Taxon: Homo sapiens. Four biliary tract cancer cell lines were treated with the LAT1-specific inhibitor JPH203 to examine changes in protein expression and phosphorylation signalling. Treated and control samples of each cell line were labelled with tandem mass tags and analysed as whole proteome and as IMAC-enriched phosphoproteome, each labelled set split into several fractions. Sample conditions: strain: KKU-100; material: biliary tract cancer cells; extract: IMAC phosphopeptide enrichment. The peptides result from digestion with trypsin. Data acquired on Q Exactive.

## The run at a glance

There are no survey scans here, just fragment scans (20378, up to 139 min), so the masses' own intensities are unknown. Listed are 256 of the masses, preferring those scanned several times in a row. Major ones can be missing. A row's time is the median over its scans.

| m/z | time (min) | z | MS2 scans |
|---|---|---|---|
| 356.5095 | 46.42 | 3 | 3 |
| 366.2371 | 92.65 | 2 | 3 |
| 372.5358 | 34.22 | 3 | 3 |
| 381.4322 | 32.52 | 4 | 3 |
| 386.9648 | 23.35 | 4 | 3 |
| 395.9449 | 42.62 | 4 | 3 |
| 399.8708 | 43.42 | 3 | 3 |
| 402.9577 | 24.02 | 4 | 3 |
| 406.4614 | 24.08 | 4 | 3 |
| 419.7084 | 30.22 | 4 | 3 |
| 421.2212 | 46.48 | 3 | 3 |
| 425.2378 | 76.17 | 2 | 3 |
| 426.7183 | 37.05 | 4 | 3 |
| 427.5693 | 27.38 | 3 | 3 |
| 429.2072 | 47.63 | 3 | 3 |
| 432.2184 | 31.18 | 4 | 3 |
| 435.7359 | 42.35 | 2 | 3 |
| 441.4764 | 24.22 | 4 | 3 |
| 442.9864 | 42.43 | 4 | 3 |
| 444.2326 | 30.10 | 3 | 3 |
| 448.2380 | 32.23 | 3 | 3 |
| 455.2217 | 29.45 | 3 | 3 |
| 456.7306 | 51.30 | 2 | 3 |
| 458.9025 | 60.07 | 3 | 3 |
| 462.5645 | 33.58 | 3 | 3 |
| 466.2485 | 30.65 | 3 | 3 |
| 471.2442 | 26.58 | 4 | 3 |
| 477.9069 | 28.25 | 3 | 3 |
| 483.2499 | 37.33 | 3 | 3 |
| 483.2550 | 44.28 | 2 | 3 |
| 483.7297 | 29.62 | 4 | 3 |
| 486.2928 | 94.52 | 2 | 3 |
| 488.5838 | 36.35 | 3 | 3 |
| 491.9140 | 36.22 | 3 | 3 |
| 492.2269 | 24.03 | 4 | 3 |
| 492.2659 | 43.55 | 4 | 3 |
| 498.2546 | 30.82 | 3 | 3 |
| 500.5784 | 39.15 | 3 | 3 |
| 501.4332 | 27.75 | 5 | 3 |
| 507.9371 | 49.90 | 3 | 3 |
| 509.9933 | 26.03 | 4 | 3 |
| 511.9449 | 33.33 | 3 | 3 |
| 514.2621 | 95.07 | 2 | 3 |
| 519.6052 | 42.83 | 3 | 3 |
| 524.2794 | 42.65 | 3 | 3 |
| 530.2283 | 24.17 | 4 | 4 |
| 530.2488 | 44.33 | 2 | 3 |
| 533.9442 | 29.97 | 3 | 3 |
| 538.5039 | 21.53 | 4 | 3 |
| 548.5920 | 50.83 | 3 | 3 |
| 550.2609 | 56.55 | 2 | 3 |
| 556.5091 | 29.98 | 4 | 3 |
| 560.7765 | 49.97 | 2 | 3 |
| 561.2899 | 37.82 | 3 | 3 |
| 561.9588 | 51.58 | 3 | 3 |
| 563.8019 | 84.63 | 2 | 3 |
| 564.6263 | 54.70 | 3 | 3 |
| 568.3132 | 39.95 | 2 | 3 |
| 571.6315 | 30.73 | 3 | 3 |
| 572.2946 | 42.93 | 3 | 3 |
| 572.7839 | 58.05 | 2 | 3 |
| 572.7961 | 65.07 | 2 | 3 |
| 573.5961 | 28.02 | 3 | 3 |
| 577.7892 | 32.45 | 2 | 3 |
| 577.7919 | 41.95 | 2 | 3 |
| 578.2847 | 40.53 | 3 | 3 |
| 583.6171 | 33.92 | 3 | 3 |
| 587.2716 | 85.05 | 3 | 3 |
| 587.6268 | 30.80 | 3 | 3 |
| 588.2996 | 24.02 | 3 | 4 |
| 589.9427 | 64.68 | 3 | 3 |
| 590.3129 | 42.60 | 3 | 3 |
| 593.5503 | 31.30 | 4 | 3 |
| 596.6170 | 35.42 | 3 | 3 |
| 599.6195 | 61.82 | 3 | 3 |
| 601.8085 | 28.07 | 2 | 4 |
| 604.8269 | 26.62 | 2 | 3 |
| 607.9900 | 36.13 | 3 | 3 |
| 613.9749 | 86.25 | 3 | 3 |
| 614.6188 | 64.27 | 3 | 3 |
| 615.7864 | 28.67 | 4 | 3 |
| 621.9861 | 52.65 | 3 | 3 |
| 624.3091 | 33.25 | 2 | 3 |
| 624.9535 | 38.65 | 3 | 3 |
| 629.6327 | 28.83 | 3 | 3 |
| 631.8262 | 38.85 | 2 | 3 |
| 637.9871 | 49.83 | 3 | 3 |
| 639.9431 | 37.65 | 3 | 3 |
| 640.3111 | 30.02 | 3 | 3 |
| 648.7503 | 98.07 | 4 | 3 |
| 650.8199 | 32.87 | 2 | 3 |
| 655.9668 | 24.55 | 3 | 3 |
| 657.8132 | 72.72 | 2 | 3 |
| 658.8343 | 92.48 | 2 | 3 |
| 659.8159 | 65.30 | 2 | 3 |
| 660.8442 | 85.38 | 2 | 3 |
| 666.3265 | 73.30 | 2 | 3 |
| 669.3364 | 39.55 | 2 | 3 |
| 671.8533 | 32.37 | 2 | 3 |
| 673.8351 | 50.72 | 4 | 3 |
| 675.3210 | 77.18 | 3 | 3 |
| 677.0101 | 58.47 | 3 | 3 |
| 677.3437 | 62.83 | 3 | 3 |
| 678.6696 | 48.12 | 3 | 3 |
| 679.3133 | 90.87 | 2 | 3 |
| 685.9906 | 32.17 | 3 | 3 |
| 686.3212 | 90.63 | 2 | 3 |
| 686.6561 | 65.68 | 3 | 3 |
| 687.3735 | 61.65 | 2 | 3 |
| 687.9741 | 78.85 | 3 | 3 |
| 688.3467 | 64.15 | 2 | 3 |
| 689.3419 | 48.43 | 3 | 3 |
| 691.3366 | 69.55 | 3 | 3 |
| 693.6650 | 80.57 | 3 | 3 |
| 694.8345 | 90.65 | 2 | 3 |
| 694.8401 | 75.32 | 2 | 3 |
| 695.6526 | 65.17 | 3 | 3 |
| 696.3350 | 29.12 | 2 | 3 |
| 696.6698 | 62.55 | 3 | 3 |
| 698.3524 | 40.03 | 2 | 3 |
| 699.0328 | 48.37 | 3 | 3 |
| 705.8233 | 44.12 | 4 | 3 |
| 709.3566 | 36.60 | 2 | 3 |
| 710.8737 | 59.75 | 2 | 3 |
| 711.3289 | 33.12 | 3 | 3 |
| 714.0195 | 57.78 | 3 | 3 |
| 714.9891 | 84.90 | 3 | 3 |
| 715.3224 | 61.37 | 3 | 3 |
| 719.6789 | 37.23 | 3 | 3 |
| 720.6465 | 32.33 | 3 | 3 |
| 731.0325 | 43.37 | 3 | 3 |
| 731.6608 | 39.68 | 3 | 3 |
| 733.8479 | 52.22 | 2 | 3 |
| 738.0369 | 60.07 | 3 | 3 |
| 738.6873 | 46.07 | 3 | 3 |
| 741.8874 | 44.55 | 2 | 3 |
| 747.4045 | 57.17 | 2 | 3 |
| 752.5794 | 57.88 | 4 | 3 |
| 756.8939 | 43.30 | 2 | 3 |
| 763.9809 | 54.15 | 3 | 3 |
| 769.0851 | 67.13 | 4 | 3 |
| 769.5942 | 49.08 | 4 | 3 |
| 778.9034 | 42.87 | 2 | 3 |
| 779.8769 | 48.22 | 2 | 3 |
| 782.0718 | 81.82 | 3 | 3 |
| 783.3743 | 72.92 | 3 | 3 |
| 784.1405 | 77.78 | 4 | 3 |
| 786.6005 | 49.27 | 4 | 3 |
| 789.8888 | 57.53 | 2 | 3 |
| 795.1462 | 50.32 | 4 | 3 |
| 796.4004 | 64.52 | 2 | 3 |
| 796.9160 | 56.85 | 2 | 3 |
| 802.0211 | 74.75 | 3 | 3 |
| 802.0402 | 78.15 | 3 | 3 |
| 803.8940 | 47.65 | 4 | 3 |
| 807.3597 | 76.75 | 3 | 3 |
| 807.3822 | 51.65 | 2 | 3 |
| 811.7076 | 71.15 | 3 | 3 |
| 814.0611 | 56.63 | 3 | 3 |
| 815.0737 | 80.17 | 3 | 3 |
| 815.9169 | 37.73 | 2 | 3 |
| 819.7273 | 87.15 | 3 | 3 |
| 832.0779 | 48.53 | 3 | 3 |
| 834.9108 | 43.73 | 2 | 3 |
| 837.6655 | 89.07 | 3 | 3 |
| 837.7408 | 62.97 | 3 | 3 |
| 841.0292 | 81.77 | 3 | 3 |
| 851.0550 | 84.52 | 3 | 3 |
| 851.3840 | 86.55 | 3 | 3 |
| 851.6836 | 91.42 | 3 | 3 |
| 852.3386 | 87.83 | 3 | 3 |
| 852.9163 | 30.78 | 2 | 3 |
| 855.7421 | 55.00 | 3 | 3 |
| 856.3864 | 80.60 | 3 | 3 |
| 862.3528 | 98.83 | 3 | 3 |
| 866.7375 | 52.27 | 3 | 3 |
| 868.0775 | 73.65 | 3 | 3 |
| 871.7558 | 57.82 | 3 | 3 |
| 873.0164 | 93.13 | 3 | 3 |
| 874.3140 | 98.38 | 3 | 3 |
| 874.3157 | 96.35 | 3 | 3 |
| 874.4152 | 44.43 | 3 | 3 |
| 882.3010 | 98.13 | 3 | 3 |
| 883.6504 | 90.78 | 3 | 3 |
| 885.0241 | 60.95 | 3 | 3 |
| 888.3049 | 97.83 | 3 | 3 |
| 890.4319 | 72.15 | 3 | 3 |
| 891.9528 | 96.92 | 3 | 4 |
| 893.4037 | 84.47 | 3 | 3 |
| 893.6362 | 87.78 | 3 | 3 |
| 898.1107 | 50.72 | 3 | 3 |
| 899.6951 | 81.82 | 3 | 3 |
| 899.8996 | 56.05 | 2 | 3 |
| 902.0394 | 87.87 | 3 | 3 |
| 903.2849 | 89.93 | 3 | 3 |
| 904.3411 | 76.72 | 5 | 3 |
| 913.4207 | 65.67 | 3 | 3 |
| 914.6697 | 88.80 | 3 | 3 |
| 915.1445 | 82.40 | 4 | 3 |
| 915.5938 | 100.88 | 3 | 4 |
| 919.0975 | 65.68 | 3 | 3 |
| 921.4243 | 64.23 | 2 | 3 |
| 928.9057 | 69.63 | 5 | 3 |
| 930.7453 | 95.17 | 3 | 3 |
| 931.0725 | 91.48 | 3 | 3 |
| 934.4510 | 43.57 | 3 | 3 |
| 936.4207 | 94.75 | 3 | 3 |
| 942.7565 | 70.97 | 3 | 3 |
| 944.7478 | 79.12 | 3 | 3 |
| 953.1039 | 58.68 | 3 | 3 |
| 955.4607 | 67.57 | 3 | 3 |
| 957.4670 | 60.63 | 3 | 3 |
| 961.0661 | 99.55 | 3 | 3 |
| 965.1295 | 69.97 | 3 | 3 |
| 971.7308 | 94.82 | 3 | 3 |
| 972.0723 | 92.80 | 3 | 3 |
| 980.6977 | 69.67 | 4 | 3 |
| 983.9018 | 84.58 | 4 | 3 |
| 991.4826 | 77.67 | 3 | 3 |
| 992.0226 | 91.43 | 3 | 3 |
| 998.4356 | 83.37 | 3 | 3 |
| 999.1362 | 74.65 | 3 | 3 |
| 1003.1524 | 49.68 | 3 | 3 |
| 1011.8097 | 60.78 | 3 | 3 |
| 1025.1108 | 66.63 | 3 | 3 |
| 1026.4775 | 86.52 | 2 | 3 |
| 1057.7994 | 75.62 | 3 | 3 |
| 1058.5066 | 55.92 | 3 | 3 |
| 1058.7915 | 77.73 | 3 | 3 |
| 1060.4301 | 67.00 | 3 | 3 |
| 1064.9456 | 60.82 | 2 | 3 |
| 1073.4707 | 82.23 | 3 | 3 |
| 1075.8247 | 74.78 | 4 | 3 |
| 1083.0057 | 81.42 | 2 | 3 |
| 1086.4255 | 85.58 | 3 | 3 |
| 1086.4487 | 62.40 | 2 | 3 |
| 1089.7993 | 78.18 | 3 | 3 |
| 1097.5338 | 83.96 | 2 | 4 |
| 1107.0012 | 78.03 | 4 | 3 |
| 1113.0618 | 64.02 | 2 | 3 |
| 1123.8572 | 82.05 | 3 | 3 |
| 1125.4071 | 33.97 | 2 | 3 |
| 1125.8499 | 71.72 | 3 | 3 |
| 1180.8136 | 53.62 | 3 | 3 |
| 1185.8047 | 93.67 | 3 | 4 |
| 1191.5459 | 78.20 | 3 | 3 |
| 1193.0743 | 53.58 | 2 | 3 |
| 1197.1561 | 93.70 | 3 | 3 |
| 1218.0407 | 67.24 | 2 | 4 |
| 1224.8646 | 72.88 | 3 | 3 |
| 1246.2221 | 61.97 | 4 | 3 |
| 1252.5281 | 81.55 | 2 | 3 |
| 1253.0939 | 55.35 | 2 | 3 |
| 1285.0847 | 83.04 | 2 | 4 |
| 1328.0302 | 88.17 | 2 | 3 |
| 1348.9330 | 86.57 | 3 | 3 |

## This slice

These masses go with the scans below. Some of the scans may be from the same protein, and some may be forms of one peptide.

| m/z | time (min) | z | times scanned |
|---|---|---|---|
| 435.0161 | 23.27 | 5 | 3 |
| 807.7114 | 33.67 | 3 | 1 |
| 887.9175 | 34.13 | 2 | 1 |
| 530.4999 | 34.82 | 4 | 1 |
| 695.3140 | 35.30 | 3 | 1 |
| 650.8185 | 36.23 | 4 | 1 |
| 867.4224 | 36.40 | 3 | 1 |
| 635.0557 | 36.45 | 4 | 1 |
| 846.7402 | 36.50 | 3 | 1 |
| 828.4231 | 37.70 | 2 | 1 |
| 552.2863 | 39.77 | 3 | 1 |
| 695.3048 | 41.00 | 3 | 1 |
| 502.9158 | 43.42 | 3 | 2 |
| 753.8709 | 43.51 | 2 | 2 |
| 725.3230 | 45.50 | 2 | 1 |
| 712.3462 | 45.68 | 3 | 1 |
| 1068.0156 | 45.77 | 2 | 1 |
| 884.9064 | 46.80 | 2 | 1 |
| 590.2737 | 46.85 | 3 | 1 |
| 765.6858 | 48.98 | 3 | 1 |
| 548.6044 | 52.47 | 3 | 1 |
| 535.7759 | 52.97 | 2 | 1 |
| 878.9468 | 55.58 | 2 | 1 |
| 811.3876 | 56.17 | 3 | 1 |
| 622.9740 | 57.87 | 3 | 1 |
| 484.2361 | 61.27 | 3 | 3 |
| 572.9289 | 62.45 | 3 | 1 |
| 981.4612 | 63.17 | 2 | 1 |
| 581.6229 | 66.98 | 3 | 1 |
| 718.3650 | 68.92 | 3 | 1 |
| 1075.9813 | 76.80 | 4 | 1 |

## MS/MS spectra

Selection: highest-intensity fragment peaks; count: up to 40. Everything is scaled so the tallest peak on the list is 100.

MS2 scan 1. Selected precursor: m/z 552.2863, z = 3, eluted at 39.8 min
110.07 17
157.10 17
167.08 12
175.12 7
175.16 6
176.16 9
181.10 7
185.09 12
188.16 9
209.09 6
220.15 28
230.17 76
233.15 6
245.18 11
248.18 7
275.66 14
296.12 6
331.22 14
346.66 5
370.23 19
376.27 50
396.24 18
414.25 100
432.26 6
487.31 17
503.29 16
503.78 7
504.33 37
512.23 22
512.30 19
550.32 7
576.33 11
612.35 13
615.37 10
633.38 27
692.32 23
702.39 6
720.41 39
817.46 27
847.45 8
Sequence: (tmt)-TT(ph)PTQPSEQK(tmt)
Conf.: 0.95
Competing matches: (tmt)-TTPT(ph)QPSEQK(tmt) (0.05)
Source protein: SR-related and CTD-associated factor 4 (SCAF4, O95104)
What each peak is, assuming the first: 414.25 [b2-H3PO4] | 230.17 [intact tag] | 376.27 [y1] | 720.41 [y4] | 504.33 [y2] | 817.46 [y5] | 633.38 [y3] | 692.32 [b4-H2O] | 512.23 [b2] | 487.31 [y2-NH3] | 157.10 [int(PS-CO)] | 331.22 [b1] | 612.35 [b4-H3PO4] | 167.08 [int(PS-H2O)] | 185.09 [int(PS)] | 615.37 [y3-H2O] | 702.39 [y4-H2O]

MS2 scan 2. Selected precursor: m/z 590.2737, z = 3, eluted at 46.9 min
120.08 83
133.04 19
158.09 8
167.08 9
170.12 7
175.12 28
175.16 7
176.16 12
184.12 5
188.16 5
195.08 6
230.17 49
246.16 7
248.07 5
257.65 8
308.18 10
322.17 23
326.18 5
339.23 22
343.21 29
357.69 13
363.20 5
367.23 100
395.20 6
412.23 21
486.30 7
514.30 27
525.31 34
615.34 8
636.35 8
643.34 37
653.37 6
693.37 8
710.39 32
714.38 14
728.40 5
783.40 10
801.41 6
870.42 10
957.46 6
Sequence: (tmt)-HFEASC(cam)GQLS(ph)PAR
Conf.: 0.99
Competing matches: -
Source protein: AP-4 complex accessory subunit Tepsin (TEPSIN, Q96N21)
What each peak is: 367.23 [b1] | 120.08 [imm F] | 230.17 [intact tag] | 643.34 [b3] | 525.31 [y5-H3PO4] | 710.39 [y7-H3PO4] | 343.21 [y3] | 175.12 [y1] | 514.30 [b2] | 322.17 [b3++] | 339.23 [a1] | 412.23 [y4-H3PO4] | 133.04 [imm C(cam)] | 714.38 [b4] | 357.69 [b4++] | 870.42 [y8-H3PO4] | 783.40 [b5-H2O] | 158.09 [y1-NH3] | 615.34 [a3] | 257.65 [b2++] | 486.30 [a2] | 246.16 [y2] | 801.41 [b5] | 957.46 [y9-H3PO4] | 653.37 [y6-H3PO4] | 326.18 [y3-NH3] | 184.12 [b1++] | 248.07 [int(SC(cam))]

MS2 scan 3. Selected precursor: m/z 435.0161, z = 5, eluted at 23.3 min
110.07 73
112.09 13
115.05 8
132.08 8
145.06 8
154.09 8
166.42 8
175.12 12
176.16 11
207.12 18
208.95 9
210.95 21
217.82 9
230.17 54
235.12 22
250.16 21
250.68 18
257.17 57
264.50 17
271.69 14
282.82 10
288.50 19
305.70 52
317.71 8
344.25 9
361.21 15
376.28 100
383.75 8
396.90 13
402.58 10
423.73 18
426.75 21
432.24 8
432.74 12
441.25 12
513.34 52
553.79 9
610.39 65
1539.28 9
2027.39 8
Sequence: (tmt)-RRHS(ph)DENDGGQPHK(tmt)
Conf.: 0.99
Competing matches: -
Source protein: Nuclear cap-binding protein subunit 1 (NCBP1, Q09161)
What each peak is: 376.28 [y1] | 110.07 [imm H] | 610.39 [y3] | 257.17 [y2++] | 230.17 [intact tag] | 305.70 [y3++] | 513.34 [y2] | 235.12 [int(PH)] | 426.75 [y6++] | 207.12 [int(PH-CO)] | 361.21 [y4-NH3++] | 271.69 [b2++] | 112.09 [imm R-NH3] | 553.79 [b7-H3PO4++] | 432.24 [b5-H3PO4++] | 115.05 [int(GG)]

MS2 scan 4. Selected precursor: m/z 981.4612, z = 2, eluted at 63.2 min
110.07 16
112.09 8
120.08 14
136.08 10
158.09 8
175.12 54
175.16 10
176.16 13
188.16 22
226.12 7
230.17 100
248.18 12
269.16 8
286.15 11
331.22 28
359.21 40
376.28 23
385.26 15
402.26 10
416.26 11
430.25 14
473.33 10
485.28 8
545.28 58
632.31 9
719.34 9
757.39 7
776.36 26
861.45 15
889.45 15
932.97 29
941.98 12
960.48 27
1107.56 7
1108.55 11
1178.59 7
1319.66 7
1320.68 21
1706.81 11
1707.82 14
Sequence: (tmt)-EADSSGLAFASNS(ph)LQR
Conf.: 0.90
Competing matches: (tmt)-EADSSGLAFAS(ph)NSLQR (0.05)
Source protein: Partitioning defective 6 homolog alpha (PARD6A, Q9NPB6)
What each peak is, assuming the first: 230.17 [intact tag] | 545.28 [b3] | 175.12 [y1] | 359.21 [b1] | 331.22 [a1] | 960.48 [b8] | 776.36 [b6] | 889.45 [b7] | 861.45 [a7] | 120.08 [imm F] | 430.25 [b2] | 416.26 [y3] | 286.15 [y2-NH3] | 402.26 [a2] | 719.34 [b5] | 632.31 [b4] | 112.09 [imm R-NH3] | 485.28 [y4-H3PO4] | 158.09 [y1-NH3] | 1319.66 [y13-H3PO4] | 1107.56 [b9] | 1178.59 [b10] | 757.39 [y7-H3PO4]

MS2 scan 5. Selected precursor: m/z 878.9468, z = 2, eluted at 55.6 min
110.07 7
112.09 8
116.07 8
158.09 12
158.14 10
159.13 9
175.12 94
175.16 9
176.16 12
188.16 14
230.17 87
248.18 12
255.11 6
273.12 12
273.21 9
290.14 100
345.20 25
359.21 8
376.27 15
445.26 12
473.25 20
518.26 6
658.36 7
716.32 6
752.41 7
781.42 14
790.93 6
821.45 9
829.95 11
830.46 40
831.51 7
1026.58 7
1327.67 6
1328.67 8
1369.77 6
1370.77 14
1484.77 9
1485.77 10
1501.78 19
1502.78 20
Sequence: (tmt)-DQK(tmt)LS(ph)ELDDR
Conf.: 0.99
Competing matches: -
Source protein: Vesicle-associated membrane protein 1 (VAMP1, P23763) (or a close relative)
What each peak is: 290.14 [y2] | 175.12 [y1] | 230.17 [intact tag] | 345.20 [b1] | 473.25 [b2] | 158.09 [y1-NH3] | 273.12 [y2-NH3] | 445.26 [a2] | 829.95 [parent-H3PO4++] | 112.09 [imm R-NH3] | 1369.77 [b8-H3PO4] | 518.26 [y4] | 716.32 [y6-H3PO4]

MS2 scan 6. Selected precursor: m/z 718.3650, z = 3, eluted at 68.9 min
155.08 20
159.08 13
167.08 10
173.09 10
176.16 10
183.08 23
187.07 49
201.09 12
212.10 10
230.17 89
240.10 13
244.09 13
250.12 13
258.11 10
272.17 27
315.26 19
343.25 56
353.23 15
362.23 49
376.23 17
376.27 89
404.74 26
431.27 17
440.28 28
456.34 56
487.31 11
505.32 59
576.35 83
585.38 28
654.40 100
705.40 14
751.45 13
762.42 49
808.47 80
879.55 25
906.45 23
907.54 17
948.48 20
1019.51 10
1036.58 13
Sequence: (tmt)-LLES(ph)PGVEAGEGEAEK(tmt)
Conf.: 0.99
Competing matches: -
Source protein: Phostensin (PPP1R18, Q6NYC8)
What each peak is: 654.40 [b4-H3PO4] | 376.27 [y1] | 230.17 [intact tag] | 576.35 [y3] | 808.47 [b6-H3PO4] | 505.32 [y2] | 456.34 [b2] | 343.25 [b1] | 187.07 [int(GE)] | 762.42 [y5] | 585.38 [b3] | 906.45 [b6] | 183.08 [int(EA-H2O)] | 155.08 [int(PG)] | 948.48 [y7] | 315.26 [a1] | 907.54 [b7-H3PO4] | 705.40 [y4] | 244.09 [int(GEG)] | 1036.58 [b8-H3PO4] | 751.45 [b5-H3PO4] | 240.10 [int(EAG-H2O)] | 159.08 [int(GE-CO)] | 201.09 [int(EA)] | 487.31 [y2-H2O] | 258.11 [int(EAG)] | 1019.51 [y8] | 173.09 [int(EA-CO)]

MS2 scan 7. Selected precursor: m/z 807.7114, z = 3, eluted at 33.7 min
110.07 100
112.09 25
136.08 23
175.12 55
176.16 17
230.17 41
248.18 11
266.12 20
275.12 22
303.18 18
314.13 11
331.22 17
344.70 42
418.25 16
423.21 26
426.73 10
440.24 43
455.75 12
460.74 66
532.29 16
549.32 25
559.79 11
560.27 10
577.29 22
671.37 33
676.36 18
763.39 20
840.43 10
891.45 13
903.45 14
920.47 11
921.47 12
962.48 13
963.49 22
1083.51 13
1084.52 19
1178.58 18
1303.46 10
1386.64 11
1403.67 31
Sequence: (tmt)-TSNRYS(ph)PESQAQSVHHQR
Conf.: 0.99
Competing matches: -
Source protein: Nuclear receptor corepressor 1 (NCOR1, O75376)
What each peak is: 110.07 [imm H] | 460.74 [b6-H3PO4++] | 175.12 [y1] | 440.24 [y3] | 344.70 [b4++] | 230.17 [intact tag] | 671.37 [b4-NH3] | 1403.67 [y12] | 423.21 [y3-NH3] | 112.09 [imm R-NH3] | 136.08 [imm Y] | 275.12 [int(HH)] | 577.29 [y4] | 266.12 [int(HQ)] | 763.39 [y6] | 303.18 [y2] | 676.36 [y5] | 331.22 [b1] | 418.25 [b2] | 532.29 [b3] | 962.48 [y8] | 891.45 [y7] | 314.13 [int(PES)] | 1386.64 [y12-NH3] | 920.47 [b6-H3PO4] | 560.27 [y4-NH3]

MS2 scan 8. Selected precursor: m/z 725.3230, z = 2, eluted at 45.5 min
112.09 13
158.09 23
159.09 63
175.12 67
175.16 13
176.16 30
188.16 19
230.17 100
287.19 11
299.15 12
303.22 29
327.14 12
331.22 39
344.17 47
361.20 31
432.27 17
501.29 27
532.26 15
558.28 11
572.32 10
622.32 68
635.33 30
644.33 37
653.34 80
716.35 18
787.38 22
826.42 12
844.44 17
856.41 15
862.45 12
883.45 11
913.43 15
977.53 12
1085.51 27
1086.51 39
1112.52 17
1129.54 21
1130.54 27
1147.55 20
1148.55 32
Sequence: (tmt)-TTS(ph)AGTGGM(ox)WR
Conf.: 0.85
Competing matches: (tmt)-TTSAGT(ph)GGM(ox)WR (0.10)
Source protein: Protein transport protein Sec61 subunit beta (SEC61B, P60468)
What each peak is, assuming the first: 230.17 [intact tag] | 175.12 [y1] | 159.09 [imm W] | 344.17 [y2-NH3] | 331.22 [b1] | 361.20 [y2] | 303.22 [a1] | 501.29 [b3-H3PO4] | 158.09 [y1-NH3] | 716.35 [y7-CH4SO] | 844.44 [b8-H3PO4] | 432.27 [b2] | 112.09 [imm R-NH3] | 558.28 [y5-CH4SO] | 572.32 [b4-H3PO4]

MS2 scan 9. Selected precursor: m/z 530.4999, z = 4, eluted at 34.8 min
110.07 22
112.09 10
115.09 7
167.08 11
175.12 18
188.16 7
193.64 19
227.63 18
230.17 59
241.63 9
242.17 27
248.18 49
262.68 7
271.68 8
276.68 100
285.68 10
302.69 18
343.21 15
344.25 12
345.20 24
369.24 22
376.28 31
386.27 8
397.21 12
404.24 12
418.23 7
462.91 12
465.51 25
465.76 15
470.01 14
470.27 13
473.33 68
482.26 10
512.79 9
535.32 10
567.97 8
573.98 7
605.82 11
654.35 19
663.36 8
Sequence: (tmt)-RPS(ph)PGEM(ox)RDQS(ph)PK(tmt)
Conf.: 0.99
Competing matches: -
Source protein: Phostensin (PPP1R18, Q6NYC8)
What each peak is: 276.68 [b3-H3PO4++] | 473.33 [y2] | 230.17 [intact tag] | 376.28 [y1] | 242.17 [b2++] | 193.64 [b1++] | 112.09 [imm R-NH3] | 386.27 [b1] | 418.23 [b6-H3PO4++]

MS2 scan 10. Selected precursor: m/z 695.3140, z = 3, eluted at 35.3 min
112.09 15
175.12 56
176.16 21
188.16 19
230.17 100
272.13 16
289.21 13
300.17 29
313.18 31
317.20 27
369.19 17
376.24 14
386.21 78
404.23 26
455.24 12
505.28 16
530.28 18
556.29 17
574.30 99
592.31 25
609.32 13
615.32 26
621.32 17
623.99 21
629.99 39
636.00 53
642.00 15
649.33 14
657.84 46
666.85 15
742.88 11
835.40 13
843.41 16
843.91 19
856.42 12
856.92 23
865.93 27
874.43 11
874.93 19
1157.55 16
Sequence: (tmt)-SSTS(ph)PC(cam)GTSK(tmt)S(ph)PNR
Conf.: 0.90
Competing matches: -
Source protein: Nuclear receptor corepressor 1 (NCOR1, O75376)
What each peak is: 230.17 [intact tag] | 574.30 [b4-H3PO4] | 386.21 [y3] | 175.12 [y1] | 657.84 [y10-H3PO4++] | 317.20 [b1] | 404.23 [b2] | 369.19 [y3-NH3] | 505.28 [b3] | 272.13 [y2-NH3] | 112.09 [imm R-NH3] | 376.24 [a2] | 289.21 [a1] | 609.32 [y9-H3PO4++] | 455.24 [y4-H3PO4]

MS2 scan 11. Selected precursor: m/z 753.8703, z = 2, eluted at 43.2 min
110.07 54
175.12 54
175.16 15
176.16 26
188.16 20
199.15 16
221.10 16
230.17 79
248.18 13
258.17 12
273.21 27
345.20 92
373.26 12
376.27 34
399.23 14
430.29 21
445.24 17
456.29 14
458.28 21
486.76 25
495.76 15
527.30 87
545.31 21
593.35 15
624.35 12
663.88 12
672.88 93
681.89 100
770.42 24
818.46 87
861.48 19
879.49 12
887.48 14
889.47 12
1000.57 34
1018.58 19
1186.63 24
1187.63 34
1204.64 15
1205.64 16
Sequence: (tmt)-DLS(ph)PQHM(ox)VVR
Conf.: 0.99
Competing matches: -
Source protein: Histidine--tRNA ligase, mitochondrial (HARS2, P49590)
What each peak is: 345.20 [b1] | 818.46 [y7-CH4SO] | 527.30 [b3-H3PO4] | 230.17 [intact tag] | 175.12 [y1] | 110.07 [imm H] | 430.29 [a2] | 458.28 [b2] | 445.24 [b6-H3PO4++] | 593.35 [y5-CH4SO] | 456.29 [y4-CH4SO] | 624.35 [b4-H3PO4] | 889.47 [b6-H3PO4] | 373.26 [y3]

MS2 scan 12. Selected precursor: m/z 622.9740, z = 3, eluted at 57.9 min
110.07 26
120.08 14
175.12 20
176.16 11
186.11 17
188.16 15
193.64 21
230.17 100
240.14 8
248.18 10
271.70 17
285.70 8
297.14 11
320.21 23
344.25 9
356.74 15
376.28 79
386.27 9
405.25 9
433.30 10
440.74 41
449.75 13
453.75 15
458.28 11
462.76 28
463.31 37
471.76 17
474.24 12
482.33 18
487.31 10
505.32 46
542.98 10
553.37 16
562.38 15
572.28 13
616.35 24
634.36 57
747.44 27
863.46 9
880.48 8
Sequence: (tmt)-RLAS(ph)TS(ph)DIEEK(tmt)
Conf.: 0.65
Competing matches: (tmt)-RLAS(ph)T(ph)SDIEEK(tmt) (0.30)
Source protein: Protein phosphatase 1 regulatory subunit 12A (PPP1R12A, O14974)
What each peak is, assuming the first: 230.17 [intact tag] | 376.28 [y1] | 634.36 [y3] | 505.32 [y2] | 747.44 [y4] | 616.35 [y3-H2O] | 320.21 [b4-H3PO4++] | 193.64 [b1++] | 482.33 [b2-NH3] | 553.37 [b3-NH3] | 487.31 [y2-H2O] | 386.27 [b1] | 285.70 [b3++]

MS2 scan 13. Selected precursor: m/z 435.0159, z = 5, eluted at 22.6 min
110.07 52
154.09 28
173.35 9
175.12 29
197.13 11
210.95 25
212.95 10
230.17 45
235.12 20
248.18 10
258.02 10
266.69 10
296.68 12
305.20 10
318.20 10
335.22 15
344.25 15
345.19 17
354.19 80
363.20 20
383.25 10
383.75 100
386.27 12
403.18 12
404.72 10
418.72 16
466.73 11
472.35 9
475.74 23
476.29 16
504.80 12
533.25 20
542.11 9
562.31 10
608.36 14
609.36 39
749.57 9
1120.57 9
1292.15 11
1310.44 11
Sequence: (tmt)-RHS(ph)DENDGGQPHK(tmt)R
Conf.: 0.99
Competing matches: -
Source protein: Nuclear cap-binding protein subunit 1 (NCBP1, Q09161)
What each peak is: 383.75 [y4++] | 354.19 [b4-H3PO4++] | 110.07 [imm H] | 230.17 [intact tag] | 175.12 [y1] | 475.74 [b6-H3PO4++] | 235.12 [int(PH)] | 533.25 [b7-H3PO4++] | 418.72 [b5-H3PO4++] | 476.29 [y6++] | 335.22 [y3++] | 504.80 [y7++] | 386.27 [b1] | 403.18 [b4++] | 296.68 [b3-H3PO4++] | 266.69 [y2++] | 562.31 [y8++]

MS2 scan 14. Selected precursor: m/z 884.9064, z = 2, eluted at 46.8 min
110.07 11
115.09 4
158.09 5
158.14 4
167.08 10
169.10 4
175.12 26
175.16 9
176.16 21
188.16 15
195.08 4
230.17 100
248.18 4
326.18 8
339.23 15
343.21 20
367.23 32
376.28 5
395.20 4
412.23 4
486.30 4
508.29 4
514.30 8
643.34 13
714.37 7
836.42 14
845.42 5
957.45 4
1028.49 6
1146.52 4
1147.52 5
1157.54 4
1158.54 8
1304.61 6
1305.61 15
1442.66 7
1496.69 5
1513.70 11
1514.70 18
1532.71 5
Same neutral mass as scan 2, in a different charge state and at about the same time. Recurring here: scan 2's b1, b2, b3, b4, y1 and y3.
Sequence: (tmt)-HFEASC(cam)GQLS(ph)PAR
Conf.: 0.99
Competing matches: -
Source protein: AP-4 complex accessory subunit Tepsin (TEPSIN, Q96N21)
What each peak is: 230.17 [intact tag] | 367.23 [b1] | 175.12 [y1] | 343.21 [y3] | 339.23 [a1] | 643.34 [b3] | 110.07 [imm H] | 326.18 [y3-NH3] | 514.30 [b2] | 714.37 [b4] | 1028.49 [y10-H3PO4] | 1304.61 [y12-H3PO4] | 1147.52 [b8 13C] | 158.09 [y1-NH3] | 412.23 [y4-H3PO4] | 486.30 [a2] | 1157.54 [y11-H3PO4] | 1146.52 [b8] | 957.45 [y9-H3PO4]

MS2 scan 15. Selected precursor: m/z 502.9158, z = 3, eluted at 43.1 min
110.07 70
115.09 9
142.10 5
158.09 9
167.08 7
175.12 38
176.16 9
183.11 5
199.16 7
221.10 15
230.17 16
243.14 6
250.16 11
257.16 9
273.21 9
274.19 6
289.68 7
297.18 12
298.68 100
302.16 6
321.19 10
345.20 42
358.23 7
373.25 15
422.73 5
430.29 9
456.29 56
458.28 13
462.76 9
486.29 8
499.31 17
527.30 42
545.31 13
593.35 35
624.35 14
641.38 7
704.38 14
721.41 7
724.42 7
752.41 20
The same neutral mass as scan 11, at another charge and at about the same time. Recurring here: scan 11's b1, b2, y1 and y3.
Sequence: (tmt)-DLS(ph)PQHM(ox)VVR
Conf.: 0.99
Competing matches: -
Source protein: Histidine--tRNA ligase, mitochondrial (HARS2, P49590)
What each peak is: 110.07 [imm H] | 456.29 [y4-CH4SO] | 345.20 [b1] | 527.30 [b3-H3PO4] | 175.12 [y1] | 593.35 [y5-CH4SO] | 752.41 [b5-H3PO4] | 230.17 [intact tag] | 373.25 [y3] | 624.35 [b4-H3PO4] | 458.28 [b2] | 158.09 [y1-NH3] | 257.16 [y2-NH3] | 430.29 [a2] | 721.41 [y6-CH4SO] | 274.19 [y2]

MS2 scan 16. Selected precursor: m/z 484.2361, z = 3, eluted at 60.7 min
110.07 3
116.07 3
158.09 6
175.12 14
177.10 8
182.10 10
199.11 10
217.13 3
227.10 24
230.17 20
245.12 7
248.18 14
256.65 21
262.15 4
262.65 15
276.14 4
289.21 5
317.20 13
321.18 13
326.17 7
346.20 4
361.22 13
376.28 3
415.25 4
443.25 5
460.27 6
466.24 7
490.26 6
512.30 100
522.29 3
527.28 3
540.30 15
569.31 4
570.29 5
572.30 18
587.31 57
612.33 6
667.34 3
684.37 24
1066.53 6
Sequence: (tmt)-SWS(ph)PPPEVSR
Conf.: 0.99
Competing matches: -
Source protein: Acetyl-coenzyme A synthetase, cytoplasmic (ACSS2, Q9NR19)
What each peak is: 587.31 [y5] | 684.37 [y6] | 230.17 [intact tag] | 572.30 [b3-H3PO4] | 175.12 [y1] | 317.20 [b1] | 361.22 [y3] | 245.12 [y2-NH3] | 326.17 [int(PEV)] | 158.09 [y1-NH3] | 490.26 [y4] | 570.29 [y5-NH3] | 289.21 [a1] | 262.15 [y2] | 569.31 [y5-H2O] | 667.34 [y6-NH3]

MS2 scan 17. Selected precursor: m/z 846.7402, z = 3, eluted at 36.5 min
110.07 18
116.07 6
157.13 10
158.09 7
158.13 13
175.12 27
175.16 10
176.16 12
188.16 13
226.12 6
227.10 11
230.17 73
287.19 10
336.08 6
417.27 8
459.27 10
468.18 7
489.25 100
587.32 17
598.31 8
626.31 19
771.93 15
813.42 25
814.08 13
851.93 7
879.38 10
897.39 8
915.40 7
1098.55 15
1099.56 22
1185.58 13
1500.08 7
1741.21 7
Sequence: (tmt)-GSDHS(ph)SDK(tmt)SPSTPEQGVQR with an M+1 precursor
Conf.: 0.50
Competing matches: (tmt)-GSDHSS(ph)DK(tmt)SPSTPEQGVQR with an M+1 precursor (0.40); (tmt)-GSDHSSDK(tmt)S(ph)PSTPEQGVQR with an M+1 precursor (0.05)
Source protein: Protein Aster-B (GRAMD1B, Q3KR37)
What each peak is, assuming the first: 489.25 [b3] | 230.17 [intact tag] | 175.12 [y1] | 813.42 [y7] | 1099.56 [y10 13C] | 626.31 [b4] | 110.07 [imm H] | 587.32 [y5] | 771.93 [y12++] | 1098.55 [y10] | 1185.58 [y11] | 227.10 [int(PE)] | 287.19 [b1] | 459.27 [y4] | 598.31 [a4] | 897.39 [b7-H3PO4] | 158.09 [y1-NH3]

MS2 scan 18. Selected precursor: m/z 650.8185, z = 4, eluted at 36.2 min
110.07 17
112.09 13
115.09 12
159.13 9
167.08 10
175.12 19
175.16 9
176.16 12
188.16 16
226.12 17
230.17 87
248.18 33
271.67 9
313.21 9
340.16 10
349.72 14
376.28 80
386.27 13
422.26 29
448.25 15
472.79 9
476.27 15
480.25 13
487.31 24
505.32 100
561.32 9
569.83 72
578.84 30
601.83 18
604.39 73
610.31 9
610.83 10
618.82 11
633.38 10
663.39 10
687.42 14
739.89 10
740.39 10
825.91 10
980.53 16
Sequence: (tmt)-RSRS(ph)PTPQNQDGDTM(ox)VEK(tmt)
Conf.: 0.70
Competing matches: (tmt)-RS(ph)RSPTPQNQDGDTM(ox)VEK(tmt) (0.15); (tmt)-RSRSPT(ph)PQNQDGDTM(ox)VEK(tmt) (0.05)
Source protein: Protein Aster-B (GRAMD1B, Q3KR37)
What each peak is, assuming the first: 505.32 [y2] | 230.17 [intact tag] | 376.28 [y1] | 604.39 [y3] | 487.31 [y2-H2O] | 687.42 [y4-CH4SO] | 349.72 [b4-H3PO4++] | 112.09 [imm R-NH3] | 386.27 [b1] | 740.39 [b11-H3PO4++ 13C] | 739.89 [b11-H3PO4++] | 825.91 [b13-H3PO4++] | 340.16 [int(PQN)] | 561.32 [b8-H3PO4++] | 610.31 [b8++]

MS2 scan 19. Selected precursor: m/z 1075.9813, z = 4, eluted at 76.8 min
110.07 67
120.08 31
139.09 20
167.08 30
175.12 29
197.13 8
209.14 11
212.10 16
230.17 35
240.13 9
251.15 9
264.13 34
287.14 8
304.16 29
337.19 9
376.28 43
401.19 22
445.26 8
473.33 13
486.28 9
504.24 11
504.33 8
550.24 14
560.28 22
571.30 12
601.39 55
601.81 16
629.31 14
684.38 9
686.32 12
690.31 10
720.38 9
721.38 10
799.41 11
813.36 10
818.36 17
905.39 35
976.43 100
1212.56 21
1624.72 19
Sequence: none found

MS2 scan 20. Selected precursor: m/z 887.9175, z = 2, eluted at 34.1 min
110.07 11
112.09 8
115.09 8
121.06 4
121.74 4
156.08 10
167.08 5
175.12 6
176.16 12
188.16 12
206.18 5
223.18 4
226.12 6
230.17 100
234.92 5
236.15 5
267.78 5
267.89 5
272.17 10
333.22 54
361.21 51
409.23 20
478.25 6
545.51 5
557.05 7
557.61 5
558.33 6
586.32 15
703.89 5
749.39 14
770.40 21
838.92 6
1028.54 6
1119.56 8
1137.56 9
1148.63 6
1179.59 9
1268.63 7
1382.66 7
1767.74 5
Sequence: (tmt)-MPQPSSGRES(ph)PRH
Conf.: 0.95
Competing matches: -
Source protein: NADH dehydrogenase [ubiquinone] flavoprotein 3, mitochondrial (NDUFV3, P56181)
What each peak is: 230.17 [intact tag] | 333.22 [a1] | 361.21 [b1] | 409.23 [y3] | 586.32 [b3] | 110.07 [imm H] | 156.08 [y1] | 112.09 [imm R-NH3] | 1268.63 [b10-H3PO4] | 478.25 [y4-H3PO4] | 838.92 [parent-H3PO4++] | 226.12 [int(PQ)] | 558.33 [a3]

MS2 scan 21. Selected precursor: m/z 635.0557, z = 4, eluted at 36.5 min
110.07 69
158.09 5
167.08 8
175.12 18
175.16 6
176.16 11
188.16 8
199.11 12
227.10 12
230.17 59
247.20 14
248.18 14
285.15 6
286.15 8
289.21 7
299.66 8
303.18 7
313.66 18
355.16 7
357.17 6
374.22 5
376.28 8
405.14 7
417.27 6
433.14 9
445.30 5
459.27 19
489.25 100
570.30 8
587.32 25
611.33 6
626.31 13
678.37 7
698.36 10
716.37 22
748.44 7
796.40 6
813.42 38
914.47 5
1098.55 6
Sequence: (tmt)-GSDHSSDK(tmt)S(ph)PSTPEQGVQR
Conf.: 0.80
Competing matches: (tmt)-GSDHSS(ph)DK(tmt)SPSTPEQGVQR (0.15)
Source protein: Protein Aster-B (GRAMD1B, Q3KR37)
What each peak is, assuming the first: 489.25 [b3] | 110.07 [imm H] | 230.17 [intact tag] | 813.42 [y7] | 587.32 [y5] | 716.37 [y6] | 459.27 [y4] | 175.12 [y1] | 313.66 [b4++] | 626.31 [b4] | 227.10 [int(PE)] | 199.11 [int(TP)] | 698.36 [y6-H2O] | 570.30 [y5-NH3] | 286.15 [y2-NH3] | 355.16 [int(PEQ)] | 303.18 [y2] | 285.15 [int(QGV)] | 357.17 [b5++] | 796.40 [y7-NH3] | 1098.55 [y10] | 914.47 [y8] | 374.22 [b2] | 158.09 [y1-NH3]

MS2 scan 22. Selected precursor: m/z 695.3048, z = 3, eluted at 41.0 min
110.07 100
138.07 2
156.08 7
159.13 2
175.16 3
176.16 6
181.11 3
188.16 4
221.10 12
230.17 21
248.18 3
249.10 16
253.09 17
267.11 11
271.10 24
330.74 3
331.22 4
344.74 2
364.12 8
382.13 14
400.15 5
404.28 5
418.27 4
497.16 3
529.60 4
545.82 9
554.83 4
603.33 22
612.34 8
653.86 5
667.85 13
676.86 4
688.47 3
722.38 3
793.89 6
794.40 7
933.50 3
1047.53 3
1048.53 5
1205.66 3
Sequence: (tmt)-TK(tmt)FAS(ph)DDEHDEHD
Conf.: 0.99
Competing matches: -
Source protein: Lupus La protein (SSB, P05455)
What each peak is: 110.07 [imm H] | 271.10 [y2] | 603.33 [b7-H3PO4++] | 230.17 [intact tag] | 253.09 [y2-H2O] | 249.10 [int(EH-H2O)] | 382.13 [y3-H2O] | 667.85 [b8-H3PO4++] | 267.11 [int(EH)] | 545.82 [b6-H3PO4++] | 794.40 [b10-H3PO4++ 13C] | 793.89 [b10-H3PO4++] | 400.15 [y3] | 331.22 [b1] | 418.27 [b3++] | 497.16 [y4-H2O] | 1205.66 [b7-H3PO4] | 688.47 [b2] | 344.74 [b2++]

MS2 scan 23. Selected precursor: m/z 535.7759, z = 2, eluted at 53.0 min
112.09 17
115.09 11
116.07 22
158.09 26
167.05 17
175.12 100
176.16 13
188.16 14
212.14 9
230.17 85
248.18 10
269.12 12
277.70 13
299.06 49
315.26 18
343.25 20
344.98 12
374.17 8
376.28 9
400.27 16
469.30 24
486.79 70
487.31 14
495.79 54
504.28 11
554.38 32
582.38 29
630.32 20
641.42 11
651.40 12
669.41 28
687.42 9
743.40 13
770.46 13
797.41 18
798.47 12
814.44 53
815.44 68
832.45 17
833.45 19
Sequence: (tmt)-LGS(ph)LSER
Conf.: 0.98
Competing matches: -
Source protein: Perilipin-3 (PLIN3, O60664)
What each peak is: 175.12 [y1] | 230.17 [intact tag] | 486.79 [parent-H3PO4++] | 582.38 [b4-H3PO4] | 669.41 [b5-H3PO4] | 158.09 [y1-NH3] | 469.30 [b3-H3PO4] | 343.25 [b1] | 630.32 [y6-H3PO4] | 315.26 [a1] | 112.09 [imm R-NH3] | 400.27 [b2] | 798.47 [b6-H3PO4] | 504.28 [y4] | 374.17 [y3-NH3]

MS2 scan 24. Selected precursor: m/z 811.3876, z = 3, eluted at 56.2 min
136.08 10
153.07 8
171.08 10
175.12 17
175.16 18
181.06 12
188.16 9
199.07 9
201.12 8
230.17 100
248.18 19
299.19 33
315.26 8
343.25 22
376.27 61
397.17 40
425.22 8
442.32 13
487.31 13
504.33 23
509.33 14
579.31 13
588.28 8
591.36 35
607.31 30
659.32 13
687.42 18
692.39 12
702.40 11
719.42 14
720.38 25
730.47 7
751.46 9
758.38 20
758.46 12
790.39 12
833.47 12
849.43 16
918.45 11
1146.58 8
Sequence: (tmt)-S(ph)PLIESTANM(ox)DNNQSQK(tmt) with an M+1 precursor
Conf.: 0.55
Competing matches: (tmt)-S(ph)PLIESTAN(deam)M(ox)DNNQSQK(tmt) (0.20); (tmt)-S(ph)PLIESTANM(ox)DN(deam)NQSQK(tmt) (0.20)
Source protein: Protein phosphatase 1 regulatory subunit 12A (PPP1R12A, O14974)
What each peak is, assuming the first: 230.17 [intact tag] | 376.27 [y1] | 397.17 [b1] | 591.36 [y3] | 607.31 [b3] | 720.38 [b4] | 504.33 [y2] | 849.43 [b5] | 719.42 [y4] | 509.33 [b3-H3PO4] | 487.31 [y2-NH3] | 579.31 [a3] | 833.47 [y5] | 692.39 [a4] | 702.40 [y4-NH3] | 918.45 [b6-H2O] | 751.46 [b5-H3PO4]

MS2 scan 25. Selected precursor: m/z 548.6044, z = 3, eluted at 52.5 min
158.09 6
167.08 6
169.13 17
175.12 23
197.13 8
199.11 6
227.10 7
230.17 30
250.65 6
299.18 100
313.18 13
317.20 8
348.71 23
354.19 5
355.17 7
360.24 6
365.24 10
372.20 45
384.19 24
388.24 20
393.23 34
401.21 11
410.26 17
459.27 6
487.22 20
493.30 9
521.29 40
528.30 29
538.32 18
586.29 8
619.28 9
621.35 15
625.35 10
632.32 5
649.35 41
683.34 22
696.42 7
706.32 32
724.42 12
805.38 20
Sequence: (tmt)-YQQNAEQYGGTR
Conf.: 0.90
Competing matches: -
Source protein: Histone-lysine N-methyltransferase SETD2 (SETD2, Q9BYW2)
What each peak is: 372.20 [y4-H2O] | 649.35 [b3] | 521.29 [b2] | 393.23 [b1] | 230.17 [intact tag] | 175.12 [y1] | 621.35 [a3] | 365.24 [a1] | 493.30 [a2] | 158.09 [y1-NH3] | 632.32 [b3-NH3]

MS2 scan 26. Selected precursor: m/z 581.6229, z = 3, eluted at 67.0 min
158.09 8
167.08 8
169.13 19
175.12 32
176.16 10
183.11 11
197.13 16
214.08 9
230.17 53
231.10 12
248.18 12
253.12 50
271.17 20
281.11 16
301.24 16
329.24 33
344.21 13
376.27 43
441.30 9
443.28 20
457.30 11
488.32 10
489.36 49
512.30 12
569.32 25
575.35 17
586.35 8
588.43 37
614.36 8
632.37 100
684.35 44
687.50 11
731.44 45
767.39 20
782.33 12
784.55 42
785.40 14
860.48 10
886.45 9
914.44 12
Sequence: (tmt)-VNS(ph)GDTEVGSSLLR
Conf.: 0.99
Competing matches: -
Source protein: E3 ubiquitin-protein ligase MYCBP2 (MYCBP2, O75592)
What each peak is: 632.37 [y6] | 230.17 [intact tag] | 731.44 [y7] | 684.35 [b5-H3PO4] | 329.24 [b1] | 175.12 [y1] | 569.32 [b4-H3PO4] | 443.28 [b2] | 575.35 [y5] | 301.24 [a1] | 785.40 [b6-H3PO4] | 231.10 [int(TE)] | 782.33 [b5] | 914.44 [b7-H3PO4] | 512.30 [b3-H3PO4] | 488.32 [y4] | 860.48 [y8] | 158.09 [y1-NH3] | 614.36 [y6-H2O]

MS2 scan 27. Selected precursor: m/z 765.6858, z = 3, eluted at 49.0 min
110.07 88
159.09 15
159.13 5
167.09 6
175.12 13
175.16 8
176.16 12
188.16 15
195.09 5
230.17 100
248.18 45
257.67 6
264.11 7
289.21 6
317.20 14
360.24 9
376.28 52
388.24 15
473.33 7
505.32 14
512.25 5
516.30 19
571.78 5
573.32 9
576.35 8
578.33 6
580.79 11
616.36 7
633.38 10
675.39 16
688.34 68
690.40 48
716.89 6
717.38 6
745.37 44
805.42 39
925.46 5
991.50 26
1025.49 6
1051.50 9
Sequence: (tmt)-SAQGDGPT(ph)SGHWDGGAEK(tmt)
Conf.: 0.55
Competing matches: (tmt)-SAQGDGPTS(ph)GHWDGGAEK(tmt) (0.45)
Source protein: TBC1 domain family member 20 (TBC1D20, Q96BZ9)
What each peak is, assuming the first: 230.17 [intact tag] | 110.07 [imm H] | 688.34 [b5] | 376.28 [y1] | 690.40 [y5] | 745.37 [b6] | 805.42 [y6] | 991.50 [y7] | 516.30 [b3] | 159.09 [imm W] | 388.24 [b2] | 505.32 [y2] | 317.20 [b1] | 633.38 [y4] | 573.32 [b4] | 360.24 [a2] | 576.35 [y3] | 167.09 [int(GH-CO)] | 289.21 [a1] | 925.46 [b8-H3PO4] | 195.09 [int(GH)]

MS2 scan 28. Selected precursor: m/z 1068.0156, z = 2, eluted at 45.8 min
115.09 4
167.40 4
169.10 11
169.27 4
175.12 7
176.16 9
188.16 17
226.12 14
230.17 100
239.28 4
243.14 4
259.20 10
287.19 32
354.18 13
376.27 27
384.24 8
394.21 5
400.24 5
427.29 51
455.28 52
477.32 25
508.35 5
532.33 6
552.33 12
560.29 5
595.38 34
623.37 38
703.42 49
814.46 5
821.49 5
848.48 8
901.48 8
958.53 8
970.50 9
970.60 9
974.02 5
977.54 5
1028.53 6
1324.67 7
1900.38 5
Sequence: (tmt)-GPAPAPQQC(cam)S(ph)EPETK(tmt)
Conf.: 0.99
Competing matches: -
Source protein: Rab-like protein 6 (RABL6, Q3YEC7)
What each peak is: 230.17 [intact tag] | 455.28 [b3] | 427.29 [a3] | 703.42 [y4] | 623.37 [b5] | 595.38 [a5] | 287.19 [b1] | 376.27 [y1] | 477.32 [y2] | 226.12 [int(PQ)] | 354.18 [int(PQQ)] | 552.33 [b4] | 169.10 [int(PA)] | 259.20 [a1] | 901.48 [y6-H3PO4] | 958.53 [b8-H2O] | 384.24 [b2] | 848.48 [b7] | 394.21 [int(PAPQ)] | 814.46 [y5-H2O]

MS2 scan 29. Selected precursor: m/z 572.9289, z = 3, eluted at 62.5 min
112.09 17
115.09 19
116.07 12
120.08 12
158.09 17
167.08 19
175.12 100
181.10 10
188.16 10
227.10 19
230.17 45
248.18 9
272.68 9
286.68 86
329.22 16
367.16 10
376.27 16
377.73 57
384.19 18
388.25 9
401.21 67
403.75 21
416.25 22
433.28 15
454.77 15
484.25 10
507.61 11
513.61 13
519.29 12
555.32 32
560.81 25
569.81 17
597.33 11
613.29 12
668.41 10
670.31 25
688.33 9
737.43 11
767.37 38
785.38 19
Sequence: (tmt)-WRLS(ph)PGET(ph)PER
Conf.: 0.99
Competing matches: -
Source protein: Phostensin (PPP1R18, Q6NYC8)
What each peak is: 175.12 [y1] | 286.68 [b2++] | 401.21 [y3] | 377.73 [b4-H3PO4++] | 230.17 [intact tag] | 767.37 [y7-H3PO4] | 555.32 [b2-NH3] | 670.31 [y6-H3PO4] | 416.25 [b1] | 227.10 [int(PE)] | 384.19 [y3-NH3] | 158.09 [y1-NH3] | 112.09 [imm R-NH3] | 454.77 [b6-H3PO4++] | 519.29 [b7-H3PO4++] | 613.29 [y5-H3PO4] | 668.41 [b3-NH3] | 484.25 [y4-H3PO4] | 388.25 [a1]

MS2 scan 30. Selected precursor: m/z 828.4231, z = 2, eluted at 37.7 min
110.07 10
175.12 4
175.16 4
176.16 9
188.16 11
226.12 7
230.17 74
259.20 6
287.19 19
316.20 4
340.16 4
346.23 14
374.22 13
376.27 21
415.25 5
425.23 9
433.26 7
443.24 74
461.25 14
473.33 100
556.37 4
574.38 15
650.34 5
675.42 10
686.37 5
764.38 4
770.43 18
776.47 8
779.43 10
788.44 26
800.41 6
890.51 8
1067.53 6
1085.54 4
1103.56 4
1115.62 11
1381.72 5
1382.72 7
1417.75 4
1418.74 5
Sequence: (tmt)-GSS(ph)PQNTTTPK(tmt)
Conf.: 0.80
Competing matches: (tmt)-GSSPQNT(ph)TTPK(tmt) (0.15)
Source protein: Inverted formin-2 (INF2, Q27J81)
What each peak is, assuming the first: 473.33 [y2] | 443.24 [b3-H3PO4] | 230.17 [intact tag] | 376.27 [y1] | 287.19 [b1] | 574.38 [y3] | 346.23 [a2] | 374.22 [b2] | 1115.62 [y8] | 675.42 [y4] | 779.43 [parent-H3PO4++] | 776.47 [y5] | 890.51 [y6] | 226.12 [int(PQ)] | 259.20 [a1] | 1085.54 [b9-H3PO4] | 556.37 [y3-H2O] | 340.16 [int(PQN)]

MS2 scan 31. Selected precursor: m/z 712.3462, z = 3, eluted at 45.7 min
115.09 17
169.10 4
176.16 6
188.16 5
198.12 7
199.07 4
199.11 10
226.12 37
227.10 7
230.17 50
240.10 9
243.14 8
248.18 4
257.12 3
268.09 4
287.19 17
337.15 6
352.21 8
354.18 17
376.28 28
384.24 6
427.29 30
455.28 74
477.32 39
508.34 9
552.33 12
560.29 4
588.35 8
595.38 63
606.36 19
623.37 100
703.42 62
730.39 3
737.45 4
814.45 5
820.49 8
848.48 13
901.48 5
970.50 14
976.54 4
The same neutral mass as scan 28, at another charge and at about the same time. Shared peaks include scan 28's b2, b3, b4, b5, b7, y1, y2 and y4.
Sequence: (tmt)-GPAPAPQQC(cam)S(ph)EPETK(tmt)
Conf.: 0.99
Competing matches: -
Source protein: Rab-like protein 6 (RABL6, Q3YEC7)
What each peak is: 623.37 [b5] | 455.28 [b3] | 595.38 [a5] | 703.42 [y4] | 230.17 [intact tag] | 477.32 [y2] | 226.12 [int(PQ)] | 427.29 [a3] | 376.28 [y1] | 606.36 [y3] | 354.18 [int(PQQ)] | 287.19 [b1] | 848.48 [b7] | 552.33 [b4] | 199.11 [int(EP-CO)] | 820.49 [a7] | 588.35 [y3-H2O] | 352.21 [y4++] | 227.10 [int(EP)] | 198.12 [int(PQ-CO)] | 384.24 [b2] | 901.48 [y6-H3PO4] | 814.45 [y5-H2O] | 976.54 [b8] | 169.10 [int(PA)] | 257.12 [int(QQ)]

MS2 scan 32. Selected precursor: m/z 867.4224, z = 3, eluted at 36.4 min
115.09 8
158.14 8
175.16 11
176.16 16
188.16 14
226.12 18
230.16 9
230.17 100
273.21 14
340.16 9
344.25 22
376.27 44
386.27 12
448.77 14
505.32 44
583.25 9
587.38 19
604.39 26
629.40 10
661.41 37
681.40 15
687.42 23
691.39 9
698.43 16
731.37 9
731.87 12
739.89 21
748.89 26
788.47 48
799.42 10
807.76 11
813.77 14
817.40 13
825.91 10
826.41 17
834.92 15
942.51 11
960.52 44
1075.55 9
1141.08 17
Sequence: (tmt)-RSRS(ph)PTPQNQDGDTM(ox)VEK(tmt)
Conf.: 0.65
Competing matches: (tmt)-RSRSPT(ph)PQNQDGDTM(ox)VEK(tmt) (0.30)
Source protein: Protein Aster-B (GRAMD1B, Q3KR37)
What each peak is, assuming the first: 230.17 [intact tag] | 788.47 [y5-CH4SO] | 505.32 [y2] | 376.27 [y1] | 960.52 [y7-CH4SO] | 604.39 [y3] | 687.42 [y4-CH4SO] | 739.89 [b11-H3PO4++] | 826.41 [b13-H3PO4++ 13C] | 698.43 [b4-H3PO4] | 448.77 [b6-H3PO4++] | 386.27 [b1] | 629.40 [b3] | 825.91 [b13-H3PO4++] | 583.25 [int(PQNQD)] | 1075.55 [y8-CH4SO] | 340.16 [int(PQN)]

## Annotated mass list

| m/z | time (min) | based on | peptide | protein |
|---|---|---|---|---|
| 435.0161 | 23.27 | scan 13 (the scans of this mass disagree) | (tmt)-RHS(ph)DENDGGQPHK(tmt)R | NCBP1 |
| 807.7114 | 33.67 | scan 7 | (tmt)-TSNRYS(ph)PESQAQSVHHQR | NCOR1 |
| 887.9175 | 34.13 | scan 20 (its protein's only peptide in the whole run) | (tmt)-MPQPSSGRES(ph)PRH | NDUFV3 (rests on one peptide) |
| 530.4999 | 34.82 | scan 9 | (tmt)-RPS(ph)PGEM(ox)RDQS(ph)PK(tmt) | PPP1R18 |
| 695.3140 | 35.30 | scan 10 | (tmt)-SSTS(ph)PC(cam)GTSK(tmt)S(ph)PNR | NCOR1 |
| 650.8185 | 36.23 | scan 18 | (tmt)-RSRS(ph)PTPQNQDGDTM(ox)VEK(tmt) (site uncertain) | GRAMD1B |
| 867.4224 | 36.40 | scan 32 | (tmt)-RSRS(ph)PTPQNQDGDTM(ox)VEK(tmt) (site uncertain) | GRAMD1B |
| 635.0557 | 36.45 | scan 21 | (tmt)-GSDHSSDK(tmt)S(ph)PSTPEQGVQR (site uncertain) | GRAMD1B |
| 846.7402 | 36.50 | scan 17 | (tmt)-GSDHS(ph)SDK(tmt)SPSTPEQGVQR with an M+1 precursor (site uncertain) | GRAMD1B |
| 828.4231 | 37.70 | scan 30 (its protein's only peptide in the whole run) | (tmt)-GSS(ph)PQNTTTPK(tmt) (site uncertain) | INF2 (rests on one peptide) |
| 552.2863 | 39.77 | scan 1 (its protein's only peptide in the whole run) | (tmt)-TT(ph)PTQPSEQK(tmt) (site uncertain) | SCAF4 (rests on one peptide) |
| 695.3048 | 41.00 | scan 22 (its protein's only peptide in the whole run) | (tmt)-TK(tmt)FAS(ph)DDEHDEHD | SSB (rests on one peptide) |
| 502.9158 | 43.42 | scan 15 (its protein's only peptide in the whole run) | (tmt)-DLS(ph)PQHM(ox)VVR | HARS2 (rests on one peptide) |
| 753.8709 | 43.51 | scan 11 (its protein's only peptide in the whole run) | (tmt)-DLS(ph)PQHM(ox)VVR | HARS2 (rests on one peptide) |
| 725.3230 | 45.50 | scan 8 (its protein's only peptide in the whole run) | (tmt)-TTS(ph)AGTGGM(ox)WR (site uncertain) | SEC61B (rests on one peptide) |
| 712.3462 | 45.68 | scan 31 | (tmt)-GPAPAPQQC(cam)S(ph)EPETK(tmt) | RABL6 |
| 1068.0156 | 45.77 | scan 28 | (tmt)-GPAPAPQQC(cam)S(ph)EPETK(tmt) | RABL6 |
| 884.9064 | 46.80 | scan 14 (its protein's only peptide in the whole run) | (tmt)-HFEASC(cam)GQLS(ph)PAR | TEPSIN (rests on one peptide) |
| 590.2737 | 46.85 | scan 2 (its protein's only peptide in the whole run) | (tmt)-HFEASC(cam)GQLS(ph)PAR | TEPSIN (rests on one peptide) |
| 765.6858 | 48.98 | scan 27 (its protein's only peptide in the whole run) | (tmt)-SAQGDGPT(ph)SGHWDGGAEK(tmt) (site uncertain) | TBC1D20 (rests on one peptide) |
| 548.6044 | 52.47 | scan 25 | (tmt)-YQQNAEQYGGTR | SETD2 |
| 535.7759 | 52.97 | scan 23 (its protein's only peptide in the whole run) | (tmt)-LGS(ph)LSER | PLIN3 (rests on one peptide) |
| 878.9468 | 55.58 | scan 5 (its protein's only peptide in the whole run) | (tmt)-DQK(tmt)LS(ph)ELDDR | VAMP1 (or a close relative) (rests on one peptide) |
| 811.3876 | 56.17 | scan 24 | (tmt)-S(ph)PLIESTANM(ox)DNNQSQK(tmt) with an M+1 precursor (uncertain) | PPP1R12A |
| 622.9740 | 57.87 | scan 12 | (tmt)-RLAS(ph)TS(ph)DIEEK(tmt) (site uncertain) | PPP1R12A |
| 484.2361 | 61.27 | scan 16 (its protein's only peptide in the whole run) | (tmt)-SWS(ph)PPPEVSR | ACSS2 (rests on one peptide) |
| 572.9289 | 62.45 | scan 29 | (tmt)-WRLS(ph)PGET(ph)PER | PPP1R18 |
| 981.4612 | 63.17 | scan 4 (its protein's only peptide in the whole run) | (tmt)-EADSSGLAFASNS(ph)LQR (site uncertain) | PARD6A (rests on one peptide) |
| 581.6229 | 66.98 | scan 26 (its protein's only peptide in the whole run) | (tmt)-VNS(ph)GDTEVGSSLLR | MYCBP2 (rests on one peptide) |
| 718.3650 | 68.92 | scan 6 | (tmt)-LLES(ph)PGVEAGEGEAEK(tmt) | PPP1R18 |
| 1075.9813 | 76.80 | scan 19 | not assigned | - |

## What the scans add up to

- Scans 3 and 13: 2 peptides of Nuclear cap-binding protein subunit 1 (NCBP1, Q09161). These scans cover residues 4-18 of its 790 residues.
- Scans 6, 9 and 29: 3 peptides of Phostensin (PPP1R18, Q6NYC8). These scans cover residues 123-135, 192-202 and 365-380 of its 613 residues.
- Scans 7 and 10: 2 peptides of Nuclear receptor corepressor 1 (NCOR1, O75376). These scans cover residues 989-1002 and 2097-2114 of its 2440 residues.
- Scans 12 and 24: 2 peptides of Protein phosphatase 1 regulatory subunit 12A (PPP1R12A, O14974). These scans cover residues 299-315 and 504-514 of its 1030 residues.
- Scans 17, 18, 21 and 32: 2 peptides of Protein Aster-B (GRAMD1B, Q3KR37). These scans cover residues 27-63 of its 738 residues.